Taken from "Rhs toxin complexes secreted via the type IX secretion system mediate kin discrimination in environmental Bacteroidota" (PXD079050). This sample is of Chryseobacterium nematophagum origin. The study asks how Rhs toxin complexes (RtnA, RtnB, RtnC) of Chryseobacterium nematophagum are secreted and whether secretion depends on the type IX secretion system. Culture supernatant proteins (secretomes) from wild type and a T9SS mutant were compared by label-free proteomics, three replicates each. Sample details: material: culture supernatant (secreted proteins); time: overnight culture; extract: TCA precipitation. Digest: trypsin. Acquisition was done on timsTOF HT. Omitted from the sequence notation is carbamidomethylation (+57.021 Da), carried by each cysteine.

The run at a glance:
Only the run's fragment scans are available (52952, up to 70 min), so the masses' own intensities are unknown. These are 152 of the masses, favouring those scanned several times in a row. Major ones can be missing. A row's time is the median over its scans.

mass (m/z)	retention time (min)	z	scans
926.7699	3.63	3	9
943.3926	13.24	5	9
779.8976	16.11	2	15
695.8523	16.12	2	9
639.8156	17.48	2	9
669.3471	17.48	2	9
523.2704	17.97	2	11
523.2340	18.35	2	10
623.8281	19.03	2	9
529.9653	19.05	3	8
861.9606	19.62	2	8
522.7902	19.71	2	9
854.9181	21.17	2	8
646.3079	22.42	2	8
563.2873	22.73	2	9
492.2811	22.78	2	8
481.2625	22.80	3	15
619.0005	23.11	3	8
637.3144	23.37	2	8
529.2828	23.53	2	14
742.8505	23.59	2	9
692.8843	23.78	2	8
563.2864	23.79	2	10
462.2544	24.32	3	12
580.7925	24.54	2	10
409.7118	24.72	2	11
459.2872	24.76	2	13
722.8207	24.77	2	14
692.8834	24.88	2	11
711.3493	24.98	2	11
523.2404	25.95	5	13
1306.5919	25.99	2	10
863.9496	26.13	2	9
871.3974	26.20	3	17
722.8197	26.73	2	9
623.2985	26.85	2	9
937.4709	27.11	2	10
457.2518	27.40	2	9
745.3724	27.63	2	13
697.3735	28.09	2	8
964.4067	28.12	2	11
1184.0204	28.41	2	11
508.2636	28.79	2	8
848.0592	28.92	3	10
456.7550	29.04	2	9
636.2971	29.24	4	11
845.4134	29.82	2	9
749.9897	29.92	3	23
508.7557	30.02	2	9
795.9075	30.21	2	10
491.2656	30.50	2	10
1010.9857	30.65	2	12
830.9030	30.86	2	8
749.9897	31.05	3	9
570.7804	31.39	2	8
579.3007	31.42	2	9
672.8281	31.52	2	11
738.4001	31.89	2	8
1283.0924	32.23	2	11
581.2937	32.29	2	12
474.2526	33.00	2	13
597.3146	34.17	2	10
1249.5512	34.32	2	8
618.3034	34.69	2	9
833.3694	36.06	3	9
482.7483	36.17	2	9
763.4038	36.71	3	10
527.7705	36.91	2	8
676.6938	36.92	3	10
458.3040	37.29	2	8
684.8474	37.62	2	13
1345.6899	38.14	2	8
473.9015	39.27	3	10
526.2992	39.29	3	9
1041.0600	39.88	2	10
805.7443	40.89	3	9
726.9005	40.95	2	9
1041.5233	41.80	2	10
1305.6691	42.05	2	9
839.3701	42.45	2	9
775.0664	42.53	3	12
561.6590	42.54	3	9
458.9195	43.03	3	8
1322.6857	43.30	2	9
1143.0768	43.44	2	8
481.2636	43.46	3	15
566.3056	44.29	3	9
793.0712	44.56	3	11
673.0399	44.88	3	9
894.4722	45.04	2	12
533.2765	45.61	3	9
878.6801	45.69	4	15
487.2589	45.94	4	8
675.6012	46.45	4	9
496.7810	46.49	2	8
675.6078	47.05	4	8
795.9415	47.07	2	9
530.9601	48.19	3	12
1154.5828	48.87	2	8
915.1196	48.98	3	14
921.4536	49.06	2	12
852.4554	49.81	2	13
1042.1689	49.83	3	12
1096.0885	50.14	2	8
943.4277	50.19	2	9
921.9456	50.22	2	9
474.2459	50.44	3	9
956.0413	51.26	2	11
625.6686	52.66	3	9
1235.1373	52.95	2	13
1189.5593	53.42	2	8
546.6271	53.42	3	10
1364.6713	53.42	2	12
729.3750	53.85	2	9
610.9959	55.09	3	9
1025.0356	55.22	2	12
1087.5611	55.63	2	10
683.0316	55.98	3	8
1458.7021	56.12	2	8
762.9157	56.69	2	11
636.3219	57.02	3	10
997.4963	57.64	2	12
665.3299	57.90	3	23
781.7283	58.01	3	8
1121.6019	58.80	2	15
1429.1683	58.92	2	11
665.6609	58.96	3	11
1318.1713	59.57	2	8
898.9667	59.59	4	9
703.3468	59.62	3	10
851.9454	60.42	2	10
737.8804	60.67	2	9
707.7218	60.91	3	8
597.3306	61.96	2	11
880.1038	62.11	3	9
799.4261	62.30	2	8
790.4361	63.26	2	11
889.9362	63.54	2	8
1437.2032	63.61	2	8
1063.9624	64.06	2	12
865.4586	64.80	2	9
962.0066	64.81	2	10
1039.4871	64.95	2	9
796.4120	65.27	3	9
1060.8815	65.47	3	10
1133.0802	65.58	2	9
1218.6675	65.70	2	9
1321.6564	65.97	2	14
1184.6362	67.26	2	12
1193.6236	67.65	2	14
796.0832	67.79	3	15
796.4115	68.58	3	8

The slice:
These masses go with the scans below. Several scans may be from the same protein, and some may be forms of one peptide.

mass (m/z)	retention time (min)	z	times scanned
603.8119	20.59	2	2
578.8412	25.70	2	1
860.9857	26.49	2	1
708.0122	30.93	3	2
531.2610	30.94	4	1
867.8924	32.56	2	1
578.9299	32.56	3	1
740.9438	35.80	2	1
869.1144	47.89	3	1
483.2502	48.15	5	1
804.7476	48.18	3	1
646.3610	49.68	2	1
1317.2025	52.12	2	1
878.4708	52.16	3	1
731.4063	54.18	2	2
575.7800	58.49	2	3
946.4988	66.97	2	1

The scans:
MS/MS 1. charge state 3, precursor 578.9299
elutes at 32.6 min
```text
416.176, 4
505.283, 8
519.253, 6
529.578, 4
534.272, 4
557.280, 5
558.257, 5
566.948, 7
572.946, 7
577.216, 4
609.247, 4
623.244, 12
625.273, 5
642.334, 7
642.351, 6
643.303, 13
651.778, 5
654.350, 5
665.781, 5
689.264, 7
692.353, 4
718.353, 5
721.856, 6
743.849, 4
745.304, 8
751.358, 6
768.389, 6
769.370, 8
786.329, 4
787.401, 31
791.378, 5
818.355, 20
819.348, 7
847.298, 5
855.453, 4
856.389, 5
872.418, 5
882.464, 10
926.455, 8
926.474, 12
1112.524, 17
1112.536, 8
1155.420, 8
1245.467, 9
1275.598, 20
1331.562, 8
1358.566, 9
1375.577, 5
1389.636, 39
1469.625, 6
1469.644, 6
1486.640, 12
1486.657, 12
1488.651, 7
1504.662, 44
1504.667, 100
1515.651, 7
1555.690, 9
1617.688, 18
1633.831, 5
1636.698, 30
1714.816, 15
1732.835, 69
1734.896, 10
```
Shortlist:
- VMDNYGEHFHMNIK (prob. 0.99)
Protein: GMP synthase [glutamine-hydrolyzing] (guaA, A0A3M7LCH9)
Annotated peaks: 505.283 = y4, 642.334 = y5, 926.474 = y7, 1112.536 = y9, 1275.598 = y10, 1389.636 = y11, 1504.662 = y12, 818.355 = y13^2+, 623.244 = b5, 519.253 = y8-H2O^2+, 1486.657 = y12-H2O, 1617.688 = y13-H2O, 786.329 = b13-NH3^2+, 416.176 = internal-FHM

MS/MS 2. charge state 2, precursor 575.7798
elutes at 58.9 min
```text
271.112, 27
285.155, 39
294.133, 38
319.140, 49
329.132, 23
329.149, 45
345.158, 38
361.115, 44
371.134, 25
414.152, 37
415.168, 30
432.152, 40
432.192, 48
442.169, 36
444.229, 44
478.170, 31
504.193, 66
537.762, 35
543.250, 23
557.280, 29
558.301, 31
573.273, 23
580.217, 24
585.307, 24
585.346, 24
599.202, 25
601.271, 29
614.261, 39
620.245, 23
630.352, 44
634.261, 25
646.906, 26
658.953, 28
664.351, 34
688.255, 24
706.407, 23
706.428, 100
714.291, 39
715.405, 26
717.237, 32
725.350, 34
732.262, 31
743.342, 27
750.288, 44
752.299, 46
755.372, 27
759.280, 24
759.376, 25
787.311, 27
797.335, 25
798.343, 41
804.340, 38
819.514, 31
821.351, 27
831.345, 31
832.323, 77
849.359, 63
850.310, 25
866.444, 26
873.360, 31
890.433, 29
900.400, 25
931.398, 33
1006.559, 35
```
Shortlist:
- GNFAMNDVLGL (prob. 0.90)
Protein: 4-hydroxy-tetrahydrodipicolinate reductase (dapB, A0A3M7L7R7)
Annotated peaks: 630.352 = y6, 319.140 = b3, 750.288 = b7, 849.359 = b8, 504.193 = b5-NH3, 831.345 = b8-H2O, 832.323 = b8-NH3

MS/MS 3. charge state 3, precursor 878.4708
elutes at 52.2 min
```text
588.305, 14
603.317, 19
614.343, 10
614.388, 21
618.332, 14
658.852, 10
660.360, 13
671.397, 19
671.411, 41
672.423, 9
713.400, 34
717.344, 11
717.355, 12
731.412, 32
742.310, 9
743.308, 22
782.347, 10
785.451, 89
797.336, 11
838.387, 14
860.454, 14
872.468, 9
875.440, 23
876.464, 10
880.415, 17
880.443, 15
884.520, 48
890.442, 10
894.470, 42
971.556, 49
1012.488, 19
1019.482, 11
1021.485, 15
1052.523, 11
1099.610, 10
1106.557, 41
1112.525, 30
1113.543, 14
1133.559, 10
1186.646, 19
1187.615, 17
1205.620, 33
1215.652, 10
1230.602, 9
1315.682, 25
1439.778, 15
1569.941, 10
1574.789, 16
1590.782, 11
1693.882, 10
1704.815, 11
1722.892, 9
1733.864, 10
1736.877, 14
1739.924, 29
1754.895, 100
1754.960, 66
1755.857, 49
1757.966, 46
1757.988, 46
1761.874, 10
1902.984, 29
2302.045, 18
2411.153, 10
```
Shortlist:
- FLAQGTIYPDVIESQSVNGPSAVIK (prob. 0.99)
Protein: GMP synthase [glutamine-hydrolyzing] (guaA, A0A3M7LCH9)
Annotated peaks: 614.388 = y6, 671.411 = y7, 785.451 = y8, 884.520 = y9, 971.556 = y10, 1099.610 = y11, 1186.646 = y12, 1315.682 = y13, 1739.924 = y17, 1902.984 = y18, 618.332 = b6, 731.412 = b7, 894.470 = b8, 1106.557 = b10, 1205.620 = b11, 1722.892 = y17-NH3, 713.400 = b7-H2O, 876.464 = b8-H2O, 1187.615 = b11-H2O, 872.468 = parent-H2O^3+

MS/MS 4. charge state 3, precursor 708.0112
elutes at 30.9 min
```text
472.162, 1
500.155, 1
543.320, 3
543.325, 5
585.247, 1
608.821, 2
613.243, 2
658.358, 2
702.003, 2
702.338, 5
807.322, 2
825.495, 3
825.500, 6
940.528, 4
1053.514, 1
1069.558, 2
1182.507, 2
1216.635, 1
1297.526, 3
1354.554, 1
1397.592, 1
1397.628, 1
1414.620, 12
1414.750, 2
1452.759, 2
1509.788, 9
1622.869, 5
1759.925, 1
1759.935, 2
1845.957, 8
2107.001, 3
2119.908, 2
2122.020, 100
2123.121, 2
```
Shortlist:
- CDSHLGHVFEDGPKPTGLR (prob. 0.99)
Protein: peptide-methionine (R)-S-oxide reductase (msrB, A0A3M7LDZ4)
Annotated peaks: 543.325 = y5, 825.495 = y8, 940.528 = y9, 1069.558 = y10, 1216.635 = y11, 608.821 = y11^2+, 658.358 = y12^2+, 1452.759 = y13, 1509.788 = y14, 1622.869 = y15, 1759.925 = y16, 500.155 = b4, 613.243 = b5, 807.322 = b7, 1182.507 = b10, 1297.526 = b11, 1354.554 = b12, 472.162 = a4, 585.247 = a5, 702.003 = parent-H2O^3+, 702.338 = parent-NH3^3+, 2122.020 = parent

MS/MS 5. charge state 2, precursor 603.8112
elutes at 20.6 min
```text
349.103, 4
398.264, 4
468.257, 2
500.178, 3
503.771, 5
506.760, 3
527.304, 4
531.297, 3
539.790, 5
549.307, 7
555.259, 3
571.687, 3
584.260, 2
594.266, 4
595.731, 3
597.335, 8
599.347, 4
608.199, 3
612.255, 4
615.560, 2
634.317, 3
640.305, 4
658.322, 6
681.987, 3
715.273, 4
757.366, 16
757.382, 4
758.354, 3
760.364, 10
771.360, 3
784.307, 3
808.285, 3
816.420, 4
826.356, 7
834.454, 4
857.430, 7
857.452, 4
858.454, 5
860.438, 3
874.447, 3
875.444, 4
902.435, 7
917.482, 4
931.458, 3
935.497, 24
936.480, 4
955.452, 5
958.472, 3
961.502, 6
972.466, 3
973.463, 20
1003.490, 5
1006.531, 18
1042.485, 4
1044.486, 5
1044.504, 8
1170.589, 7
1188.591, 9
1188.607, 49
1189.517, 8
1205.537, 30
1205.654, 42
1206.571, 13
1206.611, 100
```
Shortlist:
- EAATERPFTGK (prob. 0.99)
Protein: peptide-methionine (R)-S-oxide reductase (msrB, A0A3M7LDZ4)
Annotated peaks: 549.307 = y5, 834.454 = y7, 935.497 = y8, 468.257 = y8^2+, 1006.531 = y9, 503.771 = y9^2+, 658.322 = b6, 902.435 = b8, 1003.490 = b9, 531.297 = y5-H2O, 917.482 = y8-H2O, 640.305 = b6-H2O, 1042.485 = b10-H2O, 874.447 = a8, 1206.611 = parent

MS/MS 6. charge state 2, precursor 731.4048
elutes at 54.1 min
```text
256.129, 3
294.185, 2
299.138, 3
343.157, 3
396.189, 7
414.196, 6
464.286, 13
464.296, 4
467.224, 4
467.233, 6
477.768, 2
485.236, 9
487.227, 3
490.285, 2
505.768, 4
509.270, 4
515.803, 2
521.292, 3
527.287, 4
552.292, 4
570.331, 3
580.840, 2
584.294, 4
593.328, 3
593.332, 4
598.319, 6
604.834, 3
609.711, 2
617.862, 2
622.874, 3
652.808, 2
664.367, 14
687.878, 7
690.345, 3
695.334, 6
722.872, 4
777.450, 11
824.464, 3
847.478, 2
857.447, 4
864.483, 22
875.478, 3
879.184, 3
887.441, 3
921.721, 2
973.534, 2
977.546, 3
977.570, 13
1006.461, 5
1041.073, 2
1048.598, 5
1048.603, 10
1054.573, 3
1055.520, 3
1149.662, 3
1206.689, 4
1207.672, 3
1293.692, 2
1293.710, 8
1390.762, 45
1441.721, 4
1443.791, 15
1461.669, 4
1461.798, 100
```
Shortlist:
- APSGTAISIAEGIFK (prob. 0.99)
Protein: 4-hydroxy-tetrahydrodipicolinate reductase (dapB, A0A3M7L7R7)
Annotated peaks: 294.185 = y2, 464.286 = y4, 593.328 = y5, 664.367 = y6, 777.450 = y7, 864.483 = y8, 977.570 = y9, 1048.603 = y10, 1149.662 = y11, 1206.689 = y12, 1293.710 = y13, 1390.762 = y14, 256.129 = b3, 414.196 = b5, 485.236 = b6, 598.319 = b7, 1055.520 = b12, 515.803 = y10-H2O^2+, 396.189 = b5-H2O, 467.224 = b6-H2O, 1461.798 = parent, 527.287 = internal-PSGTAI

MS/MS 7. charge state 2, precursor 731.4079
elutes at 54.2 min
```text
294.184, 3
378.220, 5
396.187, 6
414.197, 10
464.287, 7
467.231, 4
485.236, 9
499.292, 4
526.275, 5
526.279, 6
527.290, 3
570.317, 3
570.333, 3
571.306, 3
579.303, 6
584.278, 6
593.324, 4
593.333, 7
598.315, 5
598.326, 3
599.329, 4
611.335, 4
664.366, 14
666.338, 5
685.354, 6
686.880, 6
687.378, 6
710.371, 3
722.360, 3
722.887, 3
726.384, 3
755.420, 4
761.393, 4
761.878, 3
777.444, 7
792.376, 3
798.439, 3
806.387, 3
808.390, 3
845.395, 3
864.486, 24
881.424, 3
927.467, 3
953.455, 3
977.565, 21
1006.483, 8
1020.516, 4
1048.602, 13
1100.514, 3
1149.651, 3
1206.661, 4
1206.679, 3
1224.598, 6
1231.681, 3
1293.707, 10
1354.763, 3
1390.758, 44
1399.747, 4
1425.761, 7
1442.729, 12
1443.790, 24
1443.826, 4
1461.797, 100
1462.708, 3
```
The same precursor as scan 6 and at about the same time. Shared peaks include scan 6's y7, y8, y9, y10, y11, y12, y13 and y14.
Shortlist:
- APSGTAISIAEGIFK (prob. 0.99)
Protein: 4-hydroxy-tetrahydrodipicolinate reductase (dapB, A0A3M7L7R7)
Annotated peaks: 294.184 = y2, 464.287 = y4, 593.333 = y5, 664.366 = y6, 777.444 = y7, 864.486 = y8, 977.565 = y9, 1048.602 = y10, 1149.651 = y11, 1206.679 = y12, 1293.707 = y13, 1390.758 = y14, 414.197 = b5, 485.236 = b6, 598.315 = b7, 685.354 = b8, 798.439 = b9, 686.880 = y14-H2O^2+, 687.378 = y14-NH3^2+, 396.187 = b5-H2O, 467.231 = b6-H2O, 722.887 = parent-NH3^2+, 1461.797 = parent

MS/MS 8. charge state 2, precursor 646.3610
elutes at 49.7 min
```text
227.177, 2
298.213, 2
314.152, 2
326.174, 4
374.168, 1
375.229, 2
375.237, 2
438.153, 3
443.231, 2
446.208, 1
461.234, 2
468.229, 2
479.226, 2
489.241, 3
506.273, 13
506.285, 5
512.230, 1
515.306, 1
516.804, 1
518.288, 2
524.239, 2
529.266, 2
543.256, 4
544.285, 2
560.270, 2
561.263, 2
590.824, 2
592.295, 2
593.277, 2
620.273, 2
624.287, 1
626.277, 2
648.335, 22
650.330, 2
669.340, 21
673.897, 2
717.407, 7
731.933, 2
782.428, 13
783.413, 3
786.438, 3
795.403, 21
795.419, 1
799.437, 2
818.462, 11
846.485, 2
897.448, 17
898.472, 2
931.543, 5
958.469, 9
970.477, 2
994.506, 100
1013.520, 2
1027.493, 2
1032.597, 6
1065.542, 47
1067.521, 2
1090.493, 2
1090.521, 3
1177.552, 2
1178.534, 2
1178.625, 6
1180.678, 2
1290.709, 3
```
Shortlist:
- ILAPDLYMISR (prob. 0.99)
Protein: peptide-methionine (R)-S-oxide reductase (msrB, A0A3M7LDZ4)
Annotated peaks: 375.237 = y3, 506.273 = y4, 669.340 = y5, 782.428 = y6, 897.448 = y7, 994.506 = y8, 1065.542 = y9, 1178.625 = y10, 227.177 = b2, 298.213 = b3, 786.438 = b7, 489.241 = y4-NH3, 326.174 = y5-H2O^2+, 620.273 = internal-PDLYM

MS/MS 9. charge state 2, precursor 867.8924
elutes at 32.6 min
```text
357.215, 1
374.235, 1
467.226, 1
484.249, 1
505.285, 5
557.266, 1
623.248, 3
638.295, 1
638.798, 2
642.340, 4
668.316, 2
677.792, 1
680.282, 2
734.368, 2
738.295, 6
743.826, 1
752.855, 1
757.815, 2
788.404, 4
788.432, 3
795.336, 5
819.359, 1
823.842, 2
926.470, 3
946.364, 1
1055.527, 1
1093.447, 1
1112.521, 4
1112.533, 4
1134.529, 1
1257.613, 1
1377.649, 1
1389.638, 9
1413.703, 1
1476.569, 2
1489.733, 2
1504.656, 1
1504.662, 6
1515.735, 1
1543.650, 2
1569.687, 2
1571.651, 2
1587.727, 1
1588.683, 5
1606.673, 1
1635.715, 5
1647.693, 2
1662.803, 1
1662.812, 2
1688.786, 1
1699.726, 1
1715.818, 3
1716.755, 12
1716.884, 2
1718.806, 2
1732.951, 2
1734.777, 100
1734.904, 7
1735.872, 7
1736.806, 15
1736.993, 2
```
Same neutral mass as scan 1, at another charge and at about the same time. Shared peaks include that scan's b5, y4, y5, y7, y9, y11 and y12.
Shortlist:
- VMDNYGEHFHMNIK (prob. 0.99)
Protein: GMP synthase [glutamine-hydrolyzing] (guaA, A0A3M7LCH9)
Annotated peaks: 374.235 = y3, 505.285 = y4, 642.340 = y5, 926.470 = y7, 1055.527 = y8, 1112.533 = y9, 638.295 = y10^2+, 1389.638 = y11, 1504.662 = y12, 1635.715 = y13, 623.248 = b5, 680.282 = b6, 946.364 = b8, 1093.447 = b9, 738.295 = b12^2+, 1588.683 = b13, 357.215 = y3-NH3, 743.826 = y12-H2O^2+, 1571.651 = b13-NH3, 1734.777 = parent, 638.798 = y10^2+ isotope

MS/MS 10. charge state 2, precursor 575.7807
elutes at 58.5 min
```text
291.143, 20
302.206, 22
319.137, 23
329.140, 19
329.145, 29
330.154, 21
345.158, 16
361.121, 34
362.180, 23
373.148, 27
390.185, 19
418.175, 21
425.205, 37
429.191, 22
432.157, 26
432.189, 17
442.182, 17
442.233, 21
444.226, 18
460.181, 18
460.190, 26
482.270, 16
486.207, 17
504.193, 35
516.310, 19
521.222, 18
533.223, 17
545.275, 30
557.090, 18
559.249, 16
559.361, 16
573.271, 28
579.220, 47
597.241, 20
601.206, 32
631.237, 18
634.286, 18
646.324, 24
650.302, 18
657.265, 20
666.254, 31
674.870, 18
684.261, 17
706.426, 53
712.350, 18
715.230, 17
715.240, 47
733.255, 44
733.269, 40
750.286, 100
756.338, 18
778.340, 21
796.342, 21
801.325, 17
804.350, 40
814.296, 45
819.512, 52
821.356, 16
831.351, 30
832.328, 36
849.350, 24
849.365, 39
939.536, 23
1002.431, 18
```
The same precursor as scan 2 and at about the same time. Shared peaks include that scan's b3, b7 and b8.
Shortlist:
- GNFAMNDVLGL (prob. 0.98)
Protein: 4-hydroxy-tetrahydrodipicolinate reductase (dapB, A0A3M7L7R7)
Annotated peaks: 302.206 = y3, 516.310 = y5, 319.137 = b3, 521.222 = b5, 750.286 = b7, 849.350 = b8, 373.148 = b4-NH3, 504.193 = b5-NH3, 733.255 = b7-NH3, 831.351 = b8-H2O, 832.328 = b8-NH3, 1002.431 = b10-NH3, 291.143 = a3, 821.356 = a8, 329.145 = internal-NDV, 460.181 = internal-MNDV

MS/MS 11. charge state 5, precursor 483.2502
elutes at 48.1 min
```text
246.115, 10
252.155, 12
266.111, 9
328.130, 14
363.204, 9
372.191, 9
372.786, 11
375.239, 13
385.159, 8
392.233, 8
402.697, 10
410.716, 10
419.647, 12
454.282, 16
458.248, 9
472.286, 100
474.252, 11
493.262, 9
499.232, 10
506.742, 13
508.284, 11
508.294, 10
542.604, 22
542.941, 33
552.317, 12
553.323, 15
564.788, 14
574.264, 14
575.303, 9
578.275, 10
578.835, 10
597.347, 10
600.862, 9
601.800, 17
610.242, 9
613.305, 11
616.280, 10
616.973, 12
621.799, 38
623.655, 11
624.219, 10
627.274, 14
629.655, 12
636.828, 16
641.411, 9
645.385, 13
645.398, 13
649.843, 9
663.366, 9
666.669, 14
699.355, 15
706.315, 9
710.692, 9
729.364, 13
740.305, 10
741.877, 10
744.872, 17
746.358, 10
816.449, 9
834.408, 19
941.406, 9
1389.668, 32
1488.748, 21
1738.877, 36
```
Shortlist:
- IIGNEFIHVFDEESHKIEGAK (prob. 0.90)
Protein: GMP synthase [glutamine-hydrolyzing] (guaA, A0A3M7LCH9)
Annotated peaks: 645.398 = y6, 621.799 = y11^2+, 1389.668 = y12, 1488.748 = y13, 744.872 = y13^2+, 542.604 = y14^3+, 1738.877 = y15, 729.364 = y19^3+, 499.232 = internal-HVFD, 542.941 = y14^3+ isotope

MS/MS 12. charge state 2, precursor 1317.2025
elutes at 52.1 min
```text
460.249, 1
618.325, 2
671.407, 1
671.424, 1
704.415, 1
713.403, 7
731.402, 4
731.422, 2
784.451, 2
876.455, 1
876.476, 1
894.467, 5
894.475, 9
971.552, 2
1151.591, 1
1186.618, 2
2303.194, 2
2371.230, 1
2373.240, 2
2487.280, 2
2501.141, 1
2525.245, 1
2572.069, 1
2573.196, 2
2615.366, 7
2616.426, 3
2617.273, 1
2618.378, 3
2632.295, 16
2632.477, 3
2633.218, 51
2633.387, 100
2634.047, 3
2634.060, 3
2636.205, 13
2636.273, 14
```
Same neutral mass as scan 3, in a different charge state and at about the same time. Shared peaks include that scan's b6, b7, b8, y7 and y10.
Shortlist:
- FLAQGTIYPDVIESQSVNGPSAVIK (prob. 0.90)
Protein: GMP synthase [glutamine-hydrolyzing] (guaA, A0A3M7LCH9)
Annotated peaks: 671.407 = y7, 971.552 = y10, 1151.591 = y22^2+, 2373.240 = y23, 460.249 = b4, 618.325 = b6, 731.402 = b7, 894.475 = b8, 2487.280 = b24, 713.403 = b7-H2O, 876.455 = b8-H2O, 2633.387 = parent

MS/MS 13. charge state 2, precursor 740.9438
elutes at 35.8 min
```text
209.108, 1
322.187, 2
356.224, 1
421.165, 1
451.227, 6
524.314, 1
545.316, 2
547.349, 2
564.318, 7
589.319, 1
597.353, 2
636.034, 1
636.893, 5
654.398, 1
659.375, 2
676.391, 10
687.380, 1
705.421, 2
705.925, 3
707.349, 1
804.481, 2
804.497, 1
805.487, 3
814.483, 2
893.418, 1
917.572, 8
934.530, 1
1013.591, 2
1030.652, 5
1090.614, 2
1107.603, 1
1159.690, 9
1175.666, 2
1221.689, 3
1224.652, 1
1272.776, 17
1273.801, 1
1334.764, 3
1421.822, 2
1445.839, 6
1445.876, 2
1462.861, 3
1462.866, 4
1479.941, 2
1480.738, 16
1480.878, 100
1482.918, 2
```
Shortlist:
- AHLEIIKESSLLK (prob. 0.99)
Protein: GMP synthase [glutamine-hydrolyzing] (guaA, A0A3M7LCH9)
Annotated peaks: 547.349 = y5, 676.391 = y6, 804.481 = y7, 917.572 = y8, 1030.652 = y9, 1159.690 = y10, 1272.776 = y11, 636.893 = y11^2+, 705.421 = y12^2+, 322.187 = b3, 451.227 = b4, 564.318 = b5, 805.487 = b7, 934.530 = b8, 1221.689 = b11, 1334.764 = b12, 659.375 = b6-H2O, 1480.878 = parent, 705.925 = y12^2+ isotope

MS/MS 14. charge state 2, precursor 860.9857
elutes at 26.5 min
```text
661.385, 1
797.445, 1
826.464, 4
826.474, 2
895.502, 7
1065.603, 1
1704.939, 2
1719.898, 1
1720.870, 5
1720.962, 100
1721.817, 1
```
Shortlist:
- KVGEELGIPHHLVHR (prob. 0.60)
Protein: GMP synthase [glutamine-hydrolyzing] (guaA, A0A3M7LCH9), if the peptide is right
Annotated peaks: 661.385 = y5, 895.502 = y7, 1065.603 = y9, 826.464 = b8, 1720.962 = parent

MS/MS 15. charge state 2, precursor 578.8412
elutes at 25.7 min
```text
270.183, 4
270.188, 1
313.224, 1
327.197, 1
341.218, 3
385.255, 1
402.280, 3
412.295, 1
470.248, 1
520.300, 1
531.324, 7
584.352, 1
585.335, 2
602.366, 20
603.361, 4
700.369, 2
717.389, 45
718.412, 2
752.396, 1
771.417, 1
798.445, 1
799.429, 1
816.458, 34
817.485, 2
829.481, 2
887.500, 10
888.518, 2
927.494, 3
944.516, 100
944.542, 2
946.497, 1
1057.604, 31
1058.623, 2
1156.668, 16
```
Shortlist:
- VLGAVDAEKVR (prob. 0.99)
Protein: GMP synthase [glutamine-hydrolyzing] (guaA, A0A3M7LCH9)
Annotated peaks: 402.280 = y3, 531.324 = y4, 602.366 = y5, 717.389 = y6, 816.458 = y7, 887.500 = y8, 944.516 = y9, 1057.604 = y10, 270.183 = b3, 341.218 = b4, 385.255 = y3-NH3, 584.352 = y5-H2O, 585.335 = y5-NH3, 700.369 = y6-NH3, 798.445 = y7-H2O, 799.429 = y7-NH3, 927.494 = y9-NH3, 520.300 = y10-H2O^2+, 313.224 = a4, 1156.668 = parent

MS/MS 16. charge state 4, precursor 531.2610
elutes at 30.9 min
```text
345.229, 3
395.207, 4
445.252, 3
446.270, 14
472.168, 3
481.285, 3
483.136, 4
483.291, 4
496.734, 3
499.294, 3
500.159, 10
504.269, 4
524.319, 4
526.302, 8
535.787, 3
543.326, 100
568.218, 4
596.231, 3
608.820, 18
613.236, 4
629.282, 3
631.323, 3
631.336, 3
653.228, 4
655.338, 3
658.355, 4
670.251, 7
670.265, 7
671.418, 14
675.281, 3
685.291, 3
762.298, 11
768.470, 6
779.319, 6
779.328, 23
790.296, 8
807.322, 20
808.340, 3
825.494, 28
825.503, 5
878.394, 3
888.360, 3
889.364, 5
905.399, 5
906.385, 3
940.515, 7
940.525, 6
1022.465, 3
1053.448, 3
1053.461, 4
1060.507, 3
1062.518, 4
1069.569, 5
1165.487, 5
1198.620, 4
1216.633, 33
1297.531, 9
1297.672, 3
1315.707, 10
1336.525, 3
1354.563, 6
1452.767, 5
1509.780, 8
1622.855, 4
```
Same neutral mass as scan 4, at another charge and at about the same time. Recurring here: that scan's y9, y10, y11, y11^2+, y12^2+, y13, y14 and y15.
Shortlist:
- CDSHLGHVFEDGPKPTGLR (prob. 0.99)
Protein: peptide-methionine (R)-S-oxide reductase (msrB, A0A3M7LDZ4)
Annotated peaks: 345.229 = y3, 446.270 = y4, 543.326 = y5, 671.418 = y6, 768.470 = y7, 825.494 = y8, 940.525 = y9, 1069.569 = y10, 1216.633 = y11, 608.820 = y11^2+, 1315.707 = y12, 658.355 = y12^2+, 1452.767 = y13, 1509.780 = y14, 1622.855 = y15, 500.159 = b4, 613.236 = b5, 670.265 = b6, 807.322 = b7, 906.385 = b8, 1053.461 = b9, 1297.531 = b11, 1354.563 = b12, 526.302 = y5-NH3, 1198.620 = y11-H2O, 1297.672 = y12-H2O, 1336.525 = b12-H2O, 779.328 = a7, 878.394 = a8, 395.207 = internal-SHLG

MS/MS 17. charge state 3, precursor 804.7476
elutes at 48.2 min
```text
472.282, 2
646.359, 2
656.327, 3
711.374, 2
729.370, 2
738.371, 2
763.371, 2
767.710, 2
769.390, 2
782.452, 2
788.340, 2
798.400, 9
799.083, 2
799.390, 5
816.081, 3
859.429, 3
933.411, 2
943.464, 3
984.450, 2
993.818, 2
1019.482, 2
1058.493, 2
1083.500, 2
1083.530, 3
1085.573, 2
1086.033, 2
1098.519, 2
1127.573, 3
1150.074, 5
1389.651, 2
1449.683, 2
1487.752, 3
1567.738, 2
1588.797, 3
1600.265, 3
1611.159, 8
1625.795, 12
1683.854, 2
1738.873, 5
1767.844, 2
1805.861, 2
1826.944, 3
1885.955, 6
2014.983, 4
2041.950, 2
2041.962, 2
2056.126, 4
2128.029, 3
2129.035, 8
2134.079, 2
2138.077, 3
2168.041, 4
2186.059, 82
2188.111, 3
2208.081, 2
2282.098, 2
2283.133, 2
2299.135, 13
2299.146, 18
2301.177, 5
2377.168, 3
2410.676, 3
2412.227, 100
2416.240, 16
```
Shortlist:
- IIGNEFIHVFDEESHKIEGAK (prob. 0.99)
Protein: GMP synthase [glutamine-hydrolyzing] (guaA, A0A3M7LCH9)
Annotated peaks: 782.452 = y7, 1127.573 = y10, 1389.651 = y12, 1625.795 = y14, 1738.873 = y15, 1885.955 = y16, 943.464 = y16^2+, 2014.983 = y17, 2129.035 = y18, 2186.059 = y19, 2299.135 = y20, 1150.074 = y20^2+, 1767.844 = b15, 2138.077 = b18, 2168.041 = y19-H2O, 2282.098 = y20-NH3, 763.371 = b13-H2O^2+, 799.083 = parent-NH3^3+, 2412.227 = parent

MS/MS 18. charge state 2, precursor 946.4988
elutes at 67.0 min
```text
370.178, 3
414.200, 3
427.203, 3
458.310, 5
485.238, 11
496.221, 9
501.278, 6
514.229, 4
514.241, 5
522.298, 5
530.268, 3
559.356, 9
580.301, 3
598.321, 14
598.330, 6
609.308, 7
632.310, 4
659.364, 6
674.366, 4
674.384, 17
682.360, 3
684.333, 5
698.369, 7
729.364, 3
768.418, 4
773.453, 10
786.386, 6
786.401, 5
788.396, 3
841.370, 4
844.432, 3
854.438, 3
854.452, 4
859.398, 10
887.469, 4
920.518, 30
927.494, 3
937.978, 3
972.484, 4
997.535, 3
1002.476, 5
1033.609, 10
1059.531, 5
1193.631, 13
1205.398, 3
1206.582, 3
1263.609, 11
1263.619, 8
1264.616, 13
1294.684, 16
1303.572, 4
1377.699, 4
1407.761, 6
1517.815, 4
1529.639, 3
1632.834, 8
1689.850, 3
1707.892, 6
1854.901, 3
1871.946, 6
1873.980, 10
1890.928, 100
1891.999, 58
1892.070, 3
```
Shortlist:
- AIGDQLTCIFVDTGLLR (prob. 0.99)
Protein: GMP synthase [glutamine-hydrolyzing] (guaA, A0A3M7LCH9)
Annotated peaks: 458.310 = y4, 559.356 = y5, 674.384 = y6, 773.453 = y7, 920.518 = y8, 1033.609 = y9, 1193.631 = y10, 1294.684 = y11, 1407.761 = y12, 768.418 = y13^2+, 1707.892 = y15, 854.438 = y15^2+, 485.238 = b5, 598.321 = b6, 859.398 = b8, 972.484 = b9, 1517.815 = y13-H2O, 1632.834 = y14-H2O, 1689.850 = y15-H2O, 937.978 = parent-NH3^2+, 1891.999 = parent, 414.200 = internal-IGDQ

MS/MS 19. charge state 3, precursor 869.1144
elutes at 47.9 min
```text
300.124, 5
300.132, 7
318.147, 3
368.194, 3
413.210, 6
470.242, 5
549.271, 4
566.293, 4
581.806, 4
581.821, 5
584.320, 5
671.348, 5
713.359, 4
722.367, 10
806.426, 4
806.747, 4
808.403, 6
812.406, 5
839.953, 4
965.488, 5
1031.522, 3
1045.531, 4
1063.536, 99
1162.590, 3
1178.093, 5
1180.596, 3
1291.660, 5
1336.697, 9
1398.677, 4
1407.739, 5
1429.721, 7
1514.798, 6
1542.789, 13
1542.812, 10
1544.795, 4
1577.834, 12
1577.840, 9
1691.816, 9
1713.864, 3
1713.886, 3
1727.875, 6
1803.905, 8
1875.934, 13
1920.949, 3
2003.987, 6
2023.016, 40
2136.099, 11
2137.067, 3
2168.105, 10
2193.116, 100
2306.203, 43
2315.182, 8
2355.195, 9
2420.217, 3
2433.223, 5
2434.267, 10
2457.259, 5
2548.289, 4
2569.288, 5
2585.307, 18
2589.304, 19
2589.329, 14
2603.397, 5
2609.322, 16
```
Shortlist:
- GNQLGIFAIREDEVPGTHSVFYR (prob. 0.99)
Protein: 4-hydroxy-tetrahydrodipicolinate reductase (dapB, A0A3M7L7R7)
Annotated peaks: 584.320 = y4, 671.348 = y5, 808.403 = y6, 1063.536 = y9, 1162.590 = y10, 581.806 = y10^2+, 1291.660 = y11, 1691.816 = y14, 1875.934 = y16, 2023.016 = y17, 2136.099 = y18, 2193.116 = y19, 2306.203 = y20, 2434.267 = y21, 2548.289 = y22, 300.132 = b3, 413.210 = b4, 470.242 = b5, 722.367 = b13^2+, 1542.789 = b14, 1045.531 = y9-H2O, 566.293 = b6-NH3, 713.359 = b7-NH3, 2003.987 = b19-H2O, 1514.798 = a14
Likely co-fragmented peptide: FTSVFTDEVGIAPTNTGQDVVLHR (3+, m/z 868.45): 1336.697 = y12, 1407.739 = y13, 1577.840 = y15, 2355.195 = y22

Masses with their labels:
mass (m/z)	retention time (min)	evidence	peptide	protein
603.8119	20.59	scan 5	EAATERPFTGK	msrB
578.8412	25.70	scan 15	VLGAVDAEKVR	guaA
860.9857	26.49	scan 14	KVGEELGIPHHLVHR (uncertain)	guaA, if the peptide is right
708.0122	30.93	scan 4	CDSHLGHVFEDGPKPTGLR	msrB
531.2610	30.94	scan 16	CDSHLGHVFEDGPKPTGLR	msrB
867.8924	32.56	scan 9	VMDNYGEHFHMNIK	guaA
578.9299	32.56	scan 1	VMDNYGEHFHMNIK	guaA
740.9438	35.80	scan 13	AHLEIIKESSLLK	guaA
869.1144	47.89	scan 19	GNQLGIFAIREDEVPGTHSVFYR	dapB
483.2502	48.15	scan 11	IIGNEFIHVFDEESHKIEGAK	guaA
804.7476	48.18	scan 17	IIGNEFIHVFDEESHKIEGAK	guaA
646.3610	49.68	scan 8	ILAPDLYMISR	msrB
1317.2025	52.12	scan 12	FLAQGTIYPDVIESQSVNGPSAVIK	guaA
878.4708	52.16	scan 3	FLAQGTIYPDVIESQSVNGPSAVIK	guaA
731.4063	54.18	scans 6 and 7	APSGTAISIAEGIFK	dapB
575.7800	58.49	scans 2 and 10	GNFAMNDVLGL	dapB
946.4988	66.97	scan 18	AIGDQLTCIFVDTGLLR	guaA

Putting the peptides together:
- Scans 1, 3, 9, 11, 12, 13, 15, 17 and 18: 6 peptides of GMP synthase [glutamine-hydrolyzing] (guaA, A0A3M7LCH9). These scans cover residues 106-118, 235-251, 258-271, 295-340 and 396-406 of its 509 residues. Scan 14 may belong here too.
- Scans 2, 6, 7, 10 and 19: 3 peptides of 4-hydroxy-tetrahydrodipicolinate reductase (dapB, A0A3M7L7R7). These scans cover residues 138-152, 167-189 and 223-233 of its 233 residues.
- Scans 4, 5, 8 and 16: 3 peptides of peptide-methionine (R)-S-oxide reductase (msrB, A0A3M7LDZ4). These scans cover residues 30-51 and 114-132 of its 148 residues.